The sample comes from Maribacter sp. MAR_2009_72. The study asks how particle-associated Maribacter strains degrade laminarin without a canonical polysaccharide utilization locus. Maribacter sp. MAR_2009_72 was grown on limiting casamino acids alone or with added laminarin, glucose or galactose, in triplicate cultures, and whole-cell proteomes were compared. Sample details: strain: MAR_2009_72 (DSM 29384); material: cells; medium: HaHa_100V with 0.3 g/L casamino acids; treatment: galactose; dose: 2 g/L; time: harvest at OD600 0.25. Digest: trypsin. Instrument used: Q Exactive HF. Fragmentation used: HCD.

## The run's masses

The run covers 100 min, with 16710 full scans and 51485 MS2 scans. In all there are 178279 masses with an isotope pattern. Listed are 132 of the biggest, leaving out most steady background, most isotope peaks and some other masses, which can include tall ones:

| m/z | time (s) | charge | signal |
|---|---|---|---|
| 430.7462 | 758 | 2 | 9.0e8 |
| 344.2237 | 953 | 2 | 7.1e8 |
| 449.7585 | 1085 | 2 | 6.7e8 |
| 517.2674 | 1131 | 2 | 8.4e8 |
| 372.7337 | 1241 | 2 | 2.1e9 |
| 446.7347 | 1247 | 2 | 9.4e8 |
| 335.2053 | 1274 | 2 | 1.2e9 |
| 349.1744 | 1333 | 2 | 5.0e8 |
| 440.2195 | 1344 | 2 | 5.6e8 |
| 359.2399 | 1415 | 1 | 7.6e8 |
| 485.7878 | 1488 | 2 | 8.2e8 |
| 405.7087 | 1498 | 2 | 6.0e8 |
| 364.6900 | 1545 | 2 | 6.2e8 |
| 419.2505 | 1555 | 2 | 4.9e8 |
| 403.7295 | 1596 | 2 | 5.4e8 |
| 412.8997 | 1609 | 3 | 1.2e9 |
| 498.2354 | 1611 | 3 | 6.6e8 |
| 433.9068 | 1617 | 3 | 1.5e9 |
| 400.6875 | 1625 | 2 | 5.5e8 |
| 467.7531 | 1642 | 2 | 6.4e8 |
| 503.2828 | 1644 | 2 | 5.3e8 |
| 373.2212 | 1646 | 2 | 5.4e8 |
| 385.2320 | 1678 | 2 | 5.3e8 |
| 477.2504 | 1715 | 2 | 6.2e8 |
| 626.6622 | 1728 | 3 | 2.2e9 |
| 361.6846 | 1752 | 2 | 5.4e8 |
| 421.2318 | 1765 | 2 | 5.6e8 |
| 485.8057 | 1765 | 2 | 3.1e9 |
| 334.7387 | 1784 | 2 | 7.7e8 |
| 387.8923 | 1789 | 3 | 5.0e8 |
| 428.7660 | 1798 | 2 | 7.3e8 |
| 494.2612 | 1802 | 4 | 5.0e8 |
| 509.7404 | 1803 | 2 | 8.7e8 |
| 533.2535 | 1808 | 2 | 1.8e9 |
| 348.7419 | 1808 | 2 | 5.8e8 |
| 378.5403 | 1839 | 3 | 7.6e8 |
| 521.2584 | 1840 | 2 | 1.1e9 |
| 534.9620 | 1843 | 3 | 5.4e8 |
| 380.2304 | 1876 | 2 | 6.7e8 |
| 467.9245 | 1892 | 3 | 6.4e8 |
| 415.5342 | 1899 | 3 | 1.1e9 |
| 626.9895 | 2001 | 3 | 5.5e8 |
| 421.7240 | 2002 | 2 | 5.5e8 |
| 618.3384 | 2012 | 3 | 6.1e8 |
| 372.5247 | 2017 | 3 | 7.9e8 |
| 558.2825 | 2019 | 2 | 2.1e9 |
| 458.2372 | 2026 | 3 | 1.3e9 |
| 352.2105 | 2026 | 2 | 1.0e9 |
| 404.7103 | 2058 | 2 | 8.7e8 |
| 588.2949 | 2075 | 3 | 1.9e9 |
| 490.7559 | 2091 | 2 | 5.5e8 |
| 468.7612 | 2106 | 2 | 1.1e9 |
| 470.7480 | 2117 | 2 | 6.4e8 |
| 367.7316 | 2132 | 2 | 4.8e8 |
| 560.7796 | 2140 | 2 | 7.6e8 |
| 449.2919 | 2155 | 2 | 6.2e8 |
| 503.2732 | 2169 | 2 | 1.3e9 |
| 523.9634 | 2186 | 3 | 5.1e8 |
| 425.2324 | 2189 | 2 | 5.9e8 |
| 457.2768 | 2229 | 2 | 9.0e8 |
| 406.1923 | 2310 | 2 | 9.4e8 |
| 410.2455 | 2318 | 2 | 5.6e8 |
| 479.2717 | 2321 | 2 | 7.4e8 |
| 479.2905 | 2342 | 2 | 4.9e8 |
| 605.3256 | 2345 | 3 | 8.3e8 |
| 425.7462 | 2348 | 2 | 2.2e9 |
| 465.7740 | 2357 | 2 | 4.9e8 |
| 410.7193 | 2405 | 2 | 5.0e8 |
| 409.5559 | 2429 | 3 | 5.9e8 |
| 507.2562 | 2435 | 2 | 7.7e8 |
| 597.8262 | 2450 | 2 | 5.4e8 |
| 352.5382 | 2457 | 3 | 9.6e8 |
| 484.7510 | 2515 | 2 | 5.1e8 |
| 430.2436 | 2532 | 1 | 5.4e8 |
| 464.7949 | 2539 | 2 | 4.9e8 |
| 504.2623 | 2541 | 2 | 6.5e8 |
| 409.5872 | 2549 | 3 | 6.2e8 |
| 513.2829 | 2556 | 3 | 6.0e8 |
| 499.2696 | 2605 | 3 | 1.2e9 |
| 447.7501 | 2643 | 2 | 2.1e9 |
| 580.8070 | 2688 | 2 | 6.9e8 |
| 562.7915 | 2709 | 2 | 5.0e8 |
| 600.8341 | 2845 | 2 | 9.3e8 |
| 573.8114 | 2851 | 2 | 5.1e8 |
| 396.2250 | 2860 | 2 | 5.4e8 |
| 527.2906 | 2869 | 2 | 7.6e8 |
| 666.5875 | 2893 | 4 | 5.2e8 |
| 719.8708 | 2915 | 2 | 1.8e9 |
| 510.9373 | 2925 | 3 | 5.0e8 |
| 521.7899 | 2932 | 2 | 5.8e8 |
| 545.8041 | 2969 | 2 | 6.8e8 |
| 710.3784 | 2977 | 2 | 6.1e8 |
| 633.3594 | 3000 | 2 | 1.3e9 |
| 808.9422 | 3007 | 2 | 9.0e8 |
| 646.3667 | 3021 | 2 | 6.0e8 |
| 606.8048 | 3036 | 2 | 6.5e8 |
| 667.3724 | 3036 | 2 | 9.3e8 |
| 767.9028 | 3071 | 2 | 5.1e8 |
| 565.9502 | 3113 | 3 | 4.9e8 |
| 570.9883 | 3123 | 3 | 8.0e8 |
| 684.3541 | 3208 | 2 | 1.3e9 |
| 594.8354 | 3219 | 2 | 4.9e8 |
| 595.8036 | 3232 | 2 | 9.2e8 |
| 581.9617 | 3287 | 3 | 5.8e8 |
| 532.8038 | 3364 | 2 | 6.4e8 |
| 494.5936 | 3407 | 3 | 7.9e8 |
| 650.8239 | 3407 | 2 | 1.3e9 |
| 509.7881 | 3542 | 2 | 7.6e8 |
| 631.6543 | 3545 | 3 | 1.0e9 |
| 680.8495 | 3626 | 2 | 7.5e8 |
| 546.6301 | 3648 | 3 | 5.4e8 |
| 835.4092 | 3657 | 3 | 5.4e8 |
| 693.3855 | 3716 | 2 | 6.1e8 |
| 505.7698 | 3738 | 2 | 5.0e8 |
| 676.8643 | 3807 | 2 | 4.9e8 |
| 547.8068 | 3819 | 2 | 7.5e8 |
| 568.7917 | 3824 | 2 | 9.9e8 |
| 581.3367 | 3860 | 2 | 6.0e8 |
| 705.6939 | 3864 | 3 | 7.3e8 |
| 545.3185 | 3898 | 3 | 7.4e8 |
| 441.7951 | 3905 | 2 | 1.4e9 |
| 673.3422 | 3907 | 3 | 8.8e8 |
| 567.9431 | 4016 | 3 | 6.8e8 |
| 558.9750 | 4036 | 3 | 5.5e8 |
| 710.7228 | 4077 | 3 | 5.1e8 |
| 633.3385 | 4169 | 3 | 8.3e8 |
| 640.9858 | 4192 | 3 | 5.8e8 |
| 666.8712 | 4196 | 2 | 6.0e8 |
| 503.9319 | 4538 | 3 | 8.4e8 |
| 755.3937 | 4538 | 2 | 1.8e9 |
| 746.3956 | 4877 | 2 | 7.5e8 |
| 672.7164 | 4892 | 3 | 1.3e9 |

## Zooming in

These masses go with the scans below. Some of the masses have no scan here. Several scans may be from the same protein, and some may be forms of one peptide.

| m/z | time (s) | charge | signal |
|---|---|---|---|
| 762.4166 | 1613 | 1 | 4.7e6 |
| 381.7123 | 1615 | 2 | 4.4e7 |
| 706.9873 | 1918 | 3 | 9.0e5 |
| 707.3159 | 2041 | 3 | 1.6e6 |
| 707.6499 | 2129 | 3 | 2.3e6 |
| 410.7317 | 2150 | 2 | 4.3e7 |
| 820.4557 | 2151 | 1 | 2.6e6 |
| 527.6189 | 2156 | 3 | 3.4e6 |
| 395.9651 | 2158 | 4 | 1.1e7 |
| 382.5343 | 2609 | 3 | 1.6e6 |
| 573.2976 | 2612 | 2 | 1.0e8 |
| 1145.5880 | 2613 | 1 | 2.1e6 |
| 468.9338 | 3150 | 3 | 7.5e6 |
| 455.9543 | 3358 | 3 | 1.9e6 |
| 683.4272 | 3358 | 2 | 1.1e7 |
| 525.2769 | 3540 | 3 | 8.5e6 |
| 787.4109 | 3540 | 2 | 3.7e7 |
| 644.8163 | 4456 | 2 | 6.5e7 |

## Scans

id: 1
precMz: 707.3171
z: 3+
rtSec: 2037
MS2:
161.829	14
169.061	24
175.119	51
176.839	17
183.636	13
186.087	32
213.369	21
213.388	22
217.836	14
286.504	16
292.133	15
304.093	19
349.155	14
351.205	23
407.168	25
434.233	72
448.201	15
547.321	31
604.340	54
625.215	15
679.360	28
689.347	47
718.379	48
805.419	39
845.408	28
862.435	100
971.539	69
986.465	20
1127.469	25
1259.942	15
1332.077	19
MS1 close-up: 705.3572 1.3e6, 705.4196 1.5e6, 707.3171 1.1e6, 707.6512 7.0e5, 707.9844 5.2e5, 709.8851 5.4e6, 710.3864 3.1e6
Interpretation: ANYEKEYN[Deamidated]GGMGSNGLTSAR - 0.90
Matched peaks:
* 169.061 = b2-NH3
* 175.119 = y1
* 186.087 = b2
* 349.155 = b3
* 434.233 = y4
* 547.321 = y5
* 604.340 = y6
* 718.379 = y7
* 805.419 = y8
* 845.408 = y9-NH3
* 862.435 = y9
* 1127.469 = b10

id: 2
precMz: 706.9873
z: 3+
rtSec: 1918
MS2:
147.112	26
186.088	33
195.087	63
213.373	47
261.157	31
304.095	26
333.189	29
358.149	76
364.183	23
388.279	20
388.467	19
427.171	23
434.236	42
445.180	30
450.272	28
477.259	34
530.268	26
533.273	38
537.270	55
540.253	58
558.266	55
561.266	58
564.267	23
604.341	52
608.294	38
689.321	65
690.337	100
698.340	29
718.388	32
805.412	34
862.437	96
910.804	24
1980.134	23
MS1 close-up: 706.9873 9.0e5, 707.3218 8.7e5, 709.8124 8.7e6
Compared with scan 1, the neutral mass is about 0.99 Da lighter. Shared peaks include scan 1's b2, y4, y6, y7, y8 and y9.
Interpretation: ANYEKEYNGGMGSNGLTSAR - 0.90
Matched peaks:
* 186.088 = b2
* 333.189 = y3
* 434.236 = y4
* 604.341 = y6
* 718.388 = y7
* 805.412 = y8
* 862.437 = y9

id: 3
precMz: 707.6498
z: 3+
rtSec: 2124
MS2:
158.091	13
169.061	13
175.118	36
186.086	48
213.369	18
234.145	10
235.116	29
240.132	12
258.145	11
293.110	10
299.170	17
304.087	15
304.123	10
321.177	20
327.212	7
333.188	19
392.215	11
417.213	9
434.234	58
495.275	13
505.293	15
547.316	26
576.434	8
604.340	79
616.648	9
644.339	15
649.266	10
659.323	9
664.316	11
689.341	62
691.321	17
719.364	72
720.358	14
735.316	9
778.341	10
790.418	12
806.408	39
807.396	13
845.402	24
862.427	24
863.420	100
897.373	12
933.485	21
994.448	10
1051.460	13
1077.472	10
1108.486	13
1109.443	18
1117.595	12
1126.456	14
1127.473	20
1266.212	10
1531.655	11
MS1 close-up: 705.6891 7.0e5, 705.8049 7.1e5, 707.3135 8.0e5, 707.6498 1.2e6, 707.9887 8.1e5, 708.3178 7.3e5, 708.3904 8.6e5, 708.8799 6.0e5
Interpretation: ANYEKEYNGGMGSN[Deamidated]GLTSAR as its M+1 isotope - 0.90
Matched peaks:
* 158.091 = a2
* 169.061 = b2-NH3
* 175.118 = y1
* 186.086 = b2
* 240.132 = EK-H2O internal
* 258.145 = EK internal
* 293.110 = YE internal
* 333.188 = y3
* 417.213 = y4-NH3
* 434.234 = y4
* 547.316 = y5
* 604.340 = y6
* 649.266 = b12-NH3^2
* 719.364 = y7
* 806.408 = y8
* 845.402 = y9-H2O
* 863.420 = y9
* 994.448 = y10
* 1108.486 = y12
* 1109.443 = b10-NH3

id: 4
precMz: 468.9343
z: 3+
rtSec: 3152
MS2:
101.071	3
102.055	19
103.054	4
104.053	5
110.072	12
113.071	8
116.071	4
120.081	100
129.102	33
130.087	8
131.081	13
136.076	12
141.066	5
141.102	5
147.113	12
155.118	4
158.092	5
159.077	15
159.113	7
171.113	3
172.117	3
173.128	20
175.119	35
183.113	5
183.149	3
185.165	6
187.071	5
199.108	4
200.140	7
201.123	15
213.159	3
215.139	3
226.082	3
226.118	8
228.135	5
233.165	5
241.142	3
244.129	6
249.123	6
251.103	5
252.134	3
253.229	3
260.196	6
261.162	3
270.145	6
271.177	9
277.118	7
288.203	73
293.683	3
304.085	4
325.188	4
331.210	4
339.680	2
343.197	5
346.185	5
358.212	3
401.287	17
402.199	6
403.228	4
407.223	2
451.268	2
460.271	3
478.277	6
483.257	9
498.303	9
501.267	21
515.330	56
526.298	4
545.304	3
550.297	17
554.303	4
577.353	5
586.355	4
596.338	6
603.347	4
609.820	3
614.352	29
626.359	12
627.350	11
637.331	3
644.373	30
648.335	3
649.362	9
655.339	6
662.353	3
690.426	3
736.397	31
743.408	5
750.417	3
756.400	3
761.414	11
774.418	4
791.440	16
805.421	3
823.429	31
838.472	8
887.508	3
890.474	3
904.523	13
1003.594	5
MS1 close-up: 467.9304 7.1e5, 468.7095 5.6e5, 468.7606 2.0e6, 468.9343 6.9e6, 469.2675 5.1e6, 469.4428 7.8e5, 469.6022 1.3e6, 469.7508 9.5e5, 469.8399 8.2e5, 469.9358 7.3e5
Interpretation: GTDKVLFENIIR - 0.99
Matched peaks:
* 102.055 = E immonium
* 120.081 = F immonium
* 131.081 = a2
* 141.066 = b2-H2O
* 158.092 = y1-NH3
* 159.077 = b2
* 175.119 = y1
* 185.165 = VL-CO internal
* 200.140 = NI-CO internal
* 213.159 = VL internal
* 228.135 = NI internal
* 233.165 = LF-CO internal
* 244.129 = DK internal
* 249.123 = FE-CO internal
* 261.162 = LF internal
* 271.177 = y2-NH3
* 277.118 = FE internal
* 288.203 = y2
* 343.197 = DKV internal
* 401.287 = y3
* 402.199 = b4
* 483.257 = b5-H2O
* 498.303 = y4-NH3
* 501.267 = b5
* 515.330 = y4
* 550.297 = b10-H2O^2
* 586.355 = a6
* 596.338 = b6-H2O
* 614.352 = b6
* 626.359 = y5-H2O
* 627.350 = y5-NH3
* 644.373 = y5
* 743.408 = b7-H2O
* 761.414 = b7
* 774.418 = y6-NH3
* 791.440 = y6
* 904.523 = y7
* 1003.594 = y8
Likely co-fragmented peptide: LSSVFDIR, 2+, precursor 468.76. Ions: b2 201.123, y3 403.228, y5 649.362, y6 736.397, y7 823.429

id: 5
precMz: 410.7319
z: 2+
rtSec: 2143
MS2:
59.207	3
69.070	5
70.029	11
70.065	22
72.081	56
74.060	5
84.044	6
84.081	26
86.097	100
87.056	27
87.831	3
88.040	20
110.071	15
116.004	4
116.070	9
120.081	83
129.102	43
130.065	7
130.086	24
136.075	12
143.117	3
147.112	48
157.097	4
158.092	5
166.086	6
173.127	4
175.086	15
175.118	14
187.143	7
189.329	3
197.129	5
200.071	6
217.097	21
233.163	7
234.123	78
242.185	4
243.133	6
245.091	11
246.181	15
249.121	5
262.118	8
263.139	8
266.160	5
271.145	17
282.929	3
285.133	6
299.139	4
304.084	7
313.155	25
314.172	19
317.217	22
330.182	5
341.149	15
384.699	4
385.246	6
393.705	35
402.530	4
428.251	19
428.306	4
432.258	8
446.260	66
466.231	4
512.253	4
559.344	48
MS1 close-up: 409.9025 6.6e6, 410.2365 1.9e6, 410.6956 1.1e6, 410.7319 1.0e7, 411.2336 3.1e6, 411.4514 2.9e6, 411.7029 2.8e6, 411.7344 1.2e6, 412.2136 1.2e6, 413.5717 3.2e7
Interpretation: NFIEAVK - 0.85
Matched peaks:
* 72.081 = V immonium
* 84.044 = E-H2O immonium
* 84.081 = K-NH3 immonium
* 86.097 = L/I immonium
* 87.056 = a1
* 120.081 = F immonium
* 129.102 = y1-H2O
* 130.086 = y1-NH3
* 147.112 = y1
* 234.123 = a2
* 243.133 = IE internal
* 245.091 = b2-NH3
* 246.181 = y2
* 262.118 = b2
* 314.172 = IEA internal
* 317.217 = y3
* 428.251 = y4-H2O
* 446.260 = y4
* 559.344 = y5

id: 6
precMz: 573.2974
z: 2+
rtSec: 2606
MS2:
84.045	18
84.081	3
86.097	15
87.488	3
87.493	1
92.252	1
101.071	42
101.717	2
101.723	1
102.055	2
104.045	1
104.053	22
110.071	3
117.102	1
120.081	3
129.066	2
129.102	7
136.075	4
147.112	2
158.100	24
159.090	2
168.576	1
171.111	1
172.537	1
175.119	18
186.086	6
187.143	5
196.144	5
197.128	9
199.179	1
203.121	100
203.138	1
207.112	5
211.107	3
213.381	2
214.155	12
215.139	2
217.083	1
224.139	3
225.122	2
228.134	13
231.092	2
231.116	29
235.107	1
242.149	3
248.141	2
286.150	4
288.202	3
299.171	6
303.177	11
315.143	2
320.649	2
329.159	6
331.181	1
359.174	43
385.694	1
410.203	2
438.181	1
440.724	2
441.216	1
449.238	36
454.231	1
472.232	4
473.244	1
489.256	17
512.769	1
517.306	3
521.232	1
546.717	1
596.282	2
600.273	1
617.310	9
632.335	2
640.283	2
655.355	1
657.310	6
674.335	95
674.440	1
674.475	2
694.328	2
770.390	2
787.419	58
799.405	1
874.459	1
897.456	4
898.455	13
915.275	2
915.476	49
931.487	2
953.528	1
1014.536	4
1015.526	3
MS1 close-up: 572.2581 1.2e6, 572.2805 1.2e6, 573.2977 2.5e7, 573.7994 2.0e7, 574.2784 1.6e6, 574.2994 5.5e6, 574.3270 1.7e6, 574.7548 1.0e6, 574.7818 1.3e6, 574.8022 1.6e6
Interpretation: MVQIGQWQR - 0.99
Matched peaks:
* 84.045 = Q-NH3 immonium
* 86.097 = L/I immonium
* 101.071 = Q immonium
* 104.053 = M immonium
* 159.090 = W immonium
* 171.111 = IG internal
* 175.119 = y1
* 186.086 = GQ internal
* 203.121 = a2
* 214.155 = QI-CO internal
* 228.134 = VQ internal
* 231.116 = b2
* 242.149 = QI internal
* 286.150 = y2-NH3
* 299.171 = QIG internal
* 303.177 = y2
* 315.143 = QW internal
* 329.159 = y5-NH3^2
* 331.181 = a3
* 359.174 = b3
* 472.232 = y3-NH3
* 489.256 = y3
* 617.310 = y4
* 657.310 = y5-NH3
* 674.335 = y5
* 770.390 = y6-NH3
* 787.419 = y6
* 898.455 = y7-NH3
* 915.476 = y7

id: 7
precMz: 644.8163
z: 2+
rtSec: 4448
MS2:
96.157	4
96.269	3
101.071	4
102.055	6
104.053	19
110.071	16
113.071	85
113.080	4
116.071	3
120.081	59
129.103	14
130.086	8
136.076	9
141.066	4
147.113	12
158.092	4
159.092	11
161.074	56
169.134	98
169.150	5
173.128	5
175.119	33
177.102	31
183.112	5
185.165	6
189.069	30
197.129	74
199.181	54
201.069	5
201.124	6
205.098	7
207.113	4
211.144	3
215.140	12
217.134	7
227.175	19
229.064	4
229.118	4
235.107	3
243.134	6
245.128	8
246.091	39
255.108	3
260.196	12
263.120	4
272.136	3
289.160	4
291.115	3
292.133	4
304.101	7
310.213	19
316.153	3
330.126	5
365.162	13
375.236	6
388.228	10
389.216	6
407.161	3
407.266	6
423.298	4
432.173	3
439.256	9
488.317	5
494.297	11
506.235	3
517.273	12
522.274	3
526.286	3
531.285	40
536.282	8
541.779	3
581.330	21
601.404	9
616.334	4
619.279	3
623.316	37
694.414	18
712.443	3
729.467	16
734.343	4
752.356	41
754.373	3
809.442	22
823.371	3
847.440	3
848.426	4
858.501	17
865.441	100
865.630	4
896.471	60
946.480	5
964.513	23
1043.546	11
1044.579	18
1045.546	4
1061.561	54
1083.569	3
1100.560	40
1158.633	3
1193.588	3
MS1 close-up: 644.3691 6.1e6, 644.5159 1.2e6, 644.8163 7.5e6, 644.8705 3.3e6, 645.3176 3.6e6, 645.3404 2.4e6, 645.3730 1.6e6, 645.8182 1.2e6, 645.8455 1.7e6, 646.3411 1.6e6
Interpretation: GMGFSDLSSFLK - 0.99
Matched peaks:
* 104.053 = M immonium
* 120.081 = F immonium
* 129.103 = y1-H2O
* 130.086 = y1-NH3
* 147.113 = y1
* 161.074 = a2
* 189.069 = b2
* 246.091 = b3
* 260.196 = y2
* 316.153 = SDL internal
* 407.266 = y3
* 494.297 = y4
* 522.274 = y9^2
* 541.779 = y10-H2O^2
* 581.330 = y5
* 694.414 = y6
* 809.442 = y7
* 896.471 = y8
* 1043.546 = y9
* 1100.560 = y10
Likely co-fragmented peptide: ILPVLESFVDR, 2+, precursor 644.37. Ions: y1 175.119, b2 227.175, y3 389.216, b4 423.298, y4 536.282, y5 623.316, y6 752.356, y7 865.441, y8 964.513, y9 1061.561

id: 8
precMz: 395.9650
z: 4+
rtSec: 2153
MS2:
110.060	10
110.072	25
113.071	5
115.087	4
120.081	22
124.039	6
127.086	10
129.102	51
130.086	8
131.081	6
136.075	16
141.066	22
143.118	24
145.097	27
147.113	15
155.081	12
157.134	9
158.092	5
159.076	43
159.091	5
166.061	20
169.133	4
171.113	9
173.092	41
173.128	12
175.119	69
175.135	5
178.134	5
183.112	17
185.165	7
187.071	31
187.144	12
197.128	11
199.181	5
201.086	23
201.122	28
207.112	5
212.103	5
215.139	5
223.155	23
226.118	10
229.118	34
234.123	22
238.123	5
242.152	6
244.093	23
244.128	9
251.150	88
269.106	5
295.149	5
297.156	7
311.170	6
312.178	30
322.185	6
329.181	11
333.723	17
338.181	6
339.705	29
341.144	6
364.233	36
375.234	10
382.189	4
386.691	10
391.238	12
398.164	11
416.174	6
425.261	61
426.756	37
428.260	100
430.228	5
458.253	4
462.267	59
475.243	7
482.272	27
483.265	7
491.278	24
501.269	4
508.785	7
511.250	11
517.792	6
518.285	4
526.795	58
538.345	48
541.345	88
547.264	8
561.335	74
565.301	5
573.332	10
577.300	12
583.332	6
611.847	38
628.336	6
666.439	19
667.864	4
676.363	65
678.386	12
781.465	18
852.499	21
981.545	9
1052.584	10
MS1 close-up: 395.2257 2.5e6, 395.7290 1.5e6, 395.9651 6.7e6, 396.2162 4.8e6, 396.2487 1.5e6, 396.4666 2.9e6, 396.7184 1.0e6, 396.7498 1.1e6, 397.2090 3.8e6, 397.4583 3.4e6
Interpretation: ATGEGIAEADKIIHR - 0.99
Matched peaks:
* 110.072 = H immonium
* 145.097 = a2
* 155.081 = b2-H2O
* 158.092 = y1-NH3
* 173.092 = b2
* 175.119 = y1
* 212.103 = b3-H2O
* 242.152 = GIA internal
* 244.093 = GEG internal
* 295.149 = y2-NH3
* 312.178 = y2
* 333.723 = y5^2
* 341.144 = b4-H2O
* 364.233 = IIH internal
* 391.238 = y6^2
* 398.164 = b5-H2O
* 416.174 = b5
* 425.261 = y3
* 426.756 = y7^2
* 482.272 = y8-H2O^2
* 491.278 = y8^2
* 511.250 = b6-H2O
* 517.792 = y9-H2O^2
* 518.285 = y9-NH3^2
* 526.795 = y9^2
* 538.345 = y4
* 583.332 = y10^2
* 611.847 = y11^2
* 666.439 = y5
* 676.363 = y12^2
* 781.465 = y6
* 852.499 = y7
* 981.545 = y8
* 1052.584 = y9

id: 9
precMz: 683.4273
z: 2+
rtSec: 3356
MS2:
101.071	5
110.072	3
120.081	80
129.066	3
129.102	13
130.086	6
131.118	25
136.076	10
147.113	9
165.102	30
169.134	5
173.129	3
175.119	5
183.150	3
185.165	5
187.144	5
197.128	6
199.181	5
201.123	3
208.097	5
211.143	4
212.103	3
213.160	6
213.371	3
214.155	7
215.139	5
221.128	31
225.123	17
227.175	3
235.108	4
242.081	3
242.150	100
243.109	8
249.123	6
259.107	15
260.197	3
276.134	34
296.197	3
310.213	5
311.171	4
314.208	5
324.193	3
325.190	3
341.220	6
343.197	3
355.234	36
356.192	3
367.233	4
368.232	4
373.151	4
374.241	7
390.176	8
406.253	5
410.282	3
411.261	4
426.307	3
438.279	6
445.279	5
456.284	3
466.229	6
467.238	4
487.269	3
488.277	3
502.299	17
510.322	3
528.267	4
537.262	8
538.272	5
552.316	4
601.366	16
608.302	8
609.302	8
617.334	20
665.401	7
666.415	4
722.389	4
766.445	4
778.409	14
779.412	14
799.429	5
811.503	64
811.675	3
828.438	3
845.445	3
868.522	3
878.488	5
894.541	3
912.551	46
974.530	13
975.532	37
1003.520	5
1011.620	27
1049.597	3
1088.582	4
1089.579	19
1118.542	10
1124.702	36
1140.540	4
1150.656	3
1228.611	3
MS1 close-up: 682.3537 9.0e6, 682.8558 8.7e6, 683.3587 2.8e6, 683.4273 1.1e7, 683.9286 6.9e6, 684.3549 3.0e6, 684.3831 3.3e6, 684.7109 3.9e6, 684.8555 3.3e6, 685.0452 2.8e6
Interpretation: LQLVTPIVGANIK - 0.99
Matched peaks:
* 101.071 = Q immonium
* 129.102 = y1-H2O
* 130.086 = y1-NH3
* 147.113 = y1
* 214.155 = a2
* 225.123 = b2-NH3
* 242.150 = b2
* 243.109 = GAN internal
* 260.197 = y2
* 296.197 = LVT-H2O internal
* 310.213 = PIV internal
* 314.208 = LVT internal
* 341.220 = QLV internal
* 355.234 = b3
* 356.192 = GANI internal
* 367.233 = PIVG internal
* 374.241 = y3
* 406.253 = y8^2
* 411.261 = LVTP internal
* 445.279 = y4
* 502.299 = y5
* 552.316 = PIVGAN internal
* 601.366 = y6
* 811.503 = y8
* 894.541 = y9-H2O
* 912.551 = y9
* 1011.620 = y10
* 1124.702 = y11

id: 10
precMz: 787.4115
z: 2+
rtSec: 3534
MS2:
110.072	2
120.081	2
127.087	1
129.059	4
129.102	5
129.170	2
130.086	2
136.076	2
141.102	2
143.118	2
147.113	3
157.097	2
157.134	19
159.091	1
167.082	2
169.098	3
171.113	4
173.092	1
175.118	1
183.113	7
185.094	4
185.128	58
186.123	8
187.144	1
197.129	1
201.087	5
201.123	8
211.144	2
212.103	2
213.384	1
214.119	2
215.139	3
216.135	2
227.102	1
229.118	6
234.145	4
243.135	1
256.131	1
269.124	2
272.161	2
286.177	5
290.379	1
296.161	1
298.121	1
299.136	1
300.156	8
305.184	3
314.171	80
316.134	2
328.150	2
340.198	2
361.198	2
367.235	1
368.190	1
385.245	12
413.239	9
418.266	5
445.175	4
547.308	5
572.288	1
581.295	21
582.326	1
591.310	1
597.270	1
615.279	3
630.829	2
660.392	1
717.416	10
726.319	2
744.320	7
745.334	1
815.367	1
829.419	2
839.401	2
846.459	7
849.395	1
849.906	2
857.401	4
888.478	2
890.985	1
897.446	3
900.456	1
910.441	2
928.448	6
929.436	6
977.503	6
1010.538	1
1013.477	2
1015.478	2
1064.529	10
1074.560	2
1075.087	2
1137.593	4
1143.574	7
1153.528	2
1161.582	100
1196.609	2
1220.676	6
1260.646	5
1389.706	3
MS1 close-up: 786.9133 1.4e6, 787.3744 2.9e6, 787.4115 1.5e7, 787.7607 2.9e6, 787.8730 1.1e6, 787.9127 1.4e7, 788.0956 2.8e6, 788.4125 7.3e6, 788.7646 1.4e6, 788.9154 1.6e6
Interpretation: LAEVPSMEGLELASK - 0.99
Matched peaks:
* 129.102 = y1-H2O
* 130.086 = y1-NH3
* 143.118 = GL-CO internal
* 147.113 = y1
* 157.097 = PS-CO internal
* 157.134 = a2
* 167.082 = PS-H2O internal
* 171.113 = GL internal
* 173.092 = AE-CO internal
* 185.094 = PS internal
* 185.128 = b2
* 197.129 = VP internal
* 201.087 = AE internal
* 201.123 = EV-CO internal
* 215.139 = LE-CO internal
* 216.135 = y2-H2O
* 229.118 = EV internal
* 234.145 = y2
* 243.135 = LE internal
* 272.161 = LAS internal
* 286.177 = a3
* 296.161 = b3-H2O
* 298.121 = PSM-H2O internal
* 300.156 = AEV internal
* 305.184 = y3
* 314.171 = b3
* 316.134 = PSM internal
* 385.245 = a4
* 413.239 = b4
* 418.266 = y4
* 445.175 = PSME internal
* 547.308 = y5
* 572.288 = y11-H2O^2
* 581.295 = y11^2
* 615.279 = PSMEGL internal
* 630.829 = y12^2
* 660.392 = y6
* 717.416 = y7
* 839.401 = b8-H2O
* 846.459 = y8
* 857.401 = b8
* 977.503 = y9
* 1064.529 = y10
* 1143.574 = y11-H2O
* 1161.582 = y11
* 1260.646 = y12

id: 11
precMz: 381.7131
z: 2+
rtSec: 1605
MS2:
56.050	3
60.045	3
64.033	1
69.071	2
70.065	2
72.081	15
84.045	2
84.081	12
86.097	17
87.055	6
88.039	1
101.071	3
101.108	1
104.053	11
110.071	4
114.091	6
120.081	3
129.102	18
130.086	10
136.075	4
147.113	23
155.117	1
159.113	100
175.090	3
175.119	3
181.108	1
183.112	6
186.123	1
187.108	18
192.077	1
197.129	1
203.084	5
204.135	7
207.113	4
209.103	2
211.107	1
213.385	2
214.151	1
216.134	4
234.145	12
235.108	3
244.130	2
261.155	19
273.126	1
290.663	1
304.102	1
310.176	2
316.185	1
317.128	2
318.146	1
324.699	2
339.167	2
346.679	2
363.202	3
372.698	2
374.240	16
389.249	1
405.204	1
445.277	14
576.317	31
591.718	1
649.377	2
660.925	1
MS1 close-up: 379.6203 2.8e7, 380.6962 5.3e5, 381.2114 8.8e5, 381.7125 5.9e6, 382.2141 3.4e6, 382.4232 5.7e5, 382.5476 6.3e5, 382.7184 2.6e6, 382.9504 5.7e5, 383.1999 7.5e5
Interpretation: SVMALGGK - 0.99
Matched peaks:
* 60.045 = a1
* 72.081 = V immonium
* 84.081 = K-NH3 immonium
* 86.097 = L/I immonium
* 101.108 = K immonium
* 104.053 = M immonium
* 129.102 = y1-H2O
* 130.086 = y1-NH3
* 147.113 = y1
* 159.113 = a2
* 175.090 = MA-CO internal
* 186.123 = y2-H2O
* 187.108 = b2
* 203.084 = MA internal
* 204.135 = y2
* 244.130 = y3-NH3
* 261.155 = y3
* 318.146 = b3
* 374.240 = y4
* 445.277 = y5
* 576.317 = y6

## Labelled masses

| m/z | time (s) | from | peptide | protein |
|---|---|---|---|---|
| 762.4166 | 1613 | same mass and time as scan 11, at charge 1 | SVMALGGK | Predicted dehydrogenase (A0ABY0ULZ7) |
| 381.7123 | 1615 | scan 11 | SVMALGGK | Predicted dehydrogenase (A0ABY0ULZ7) |
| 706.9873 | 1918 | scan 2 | ANYEKEYNGGMGSNGLTSAR | - |
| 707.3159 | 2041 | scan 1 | ANYEKEYN[Deamidated]GGMGSNGLTSAR | - |
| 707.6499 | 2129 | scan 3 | ANYEKEYNGGMGSN[Deamidated]GLTSAR as its M+1 isotope | - |
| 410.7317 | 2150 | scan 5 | NFIEAVK | Predicted dehydrogenase (A0ABY0ULZ7) |
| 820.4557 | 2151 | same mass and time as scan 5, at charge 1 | NFIEAVK | Predicted dehydrogenase (A0ABY0ULZ7) |
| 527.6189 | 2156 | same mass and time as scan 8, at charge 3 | ATGEGIAEADKIIHR | - |
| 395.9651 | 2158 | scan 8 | ATGEGIAEADKIIHR | - |
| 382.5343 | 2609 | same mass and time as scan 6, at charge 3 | MVQIGQWQR | Predicted dehydrogenase (A0ABY0ULZ7) |
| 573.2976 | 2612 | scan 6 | MVQIGQWQR | Predicted dehydrogenase (A0ABY0ULZ7) |
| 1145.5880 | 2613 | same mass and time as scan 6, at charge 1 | MVQIGQWQR | Predicted dehydrogenase (A0ABY0ULZ7) |
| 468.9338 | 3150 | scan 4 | GTDKVLFENIIR | - |
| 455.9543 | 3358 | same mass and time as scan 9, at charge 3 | LQLVTPIVGANIK | - |
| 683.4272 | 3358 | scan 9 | LQLVTPIVGANIK | - |
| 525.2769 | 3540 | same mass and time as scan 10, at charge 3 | LAEVPSMEGLELASK | - |
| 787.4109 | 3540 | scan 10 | LAEVPSMEGLELASK | - |
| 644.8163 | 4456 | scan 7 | GMGFSDLSSFLK | Predicted dehydrogenase (A0ABY0ULZ7) |

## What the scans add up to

- Scans 5, 6, 7 and 11: 4 peptides of Predicted dehydrogenase (SAMN05192545_2282, A0ABY0ULZ7, Maribacter dokdonensis). These scans cover residues 52-63, 162-170, 273-280 and 378-384 of its 449 residues.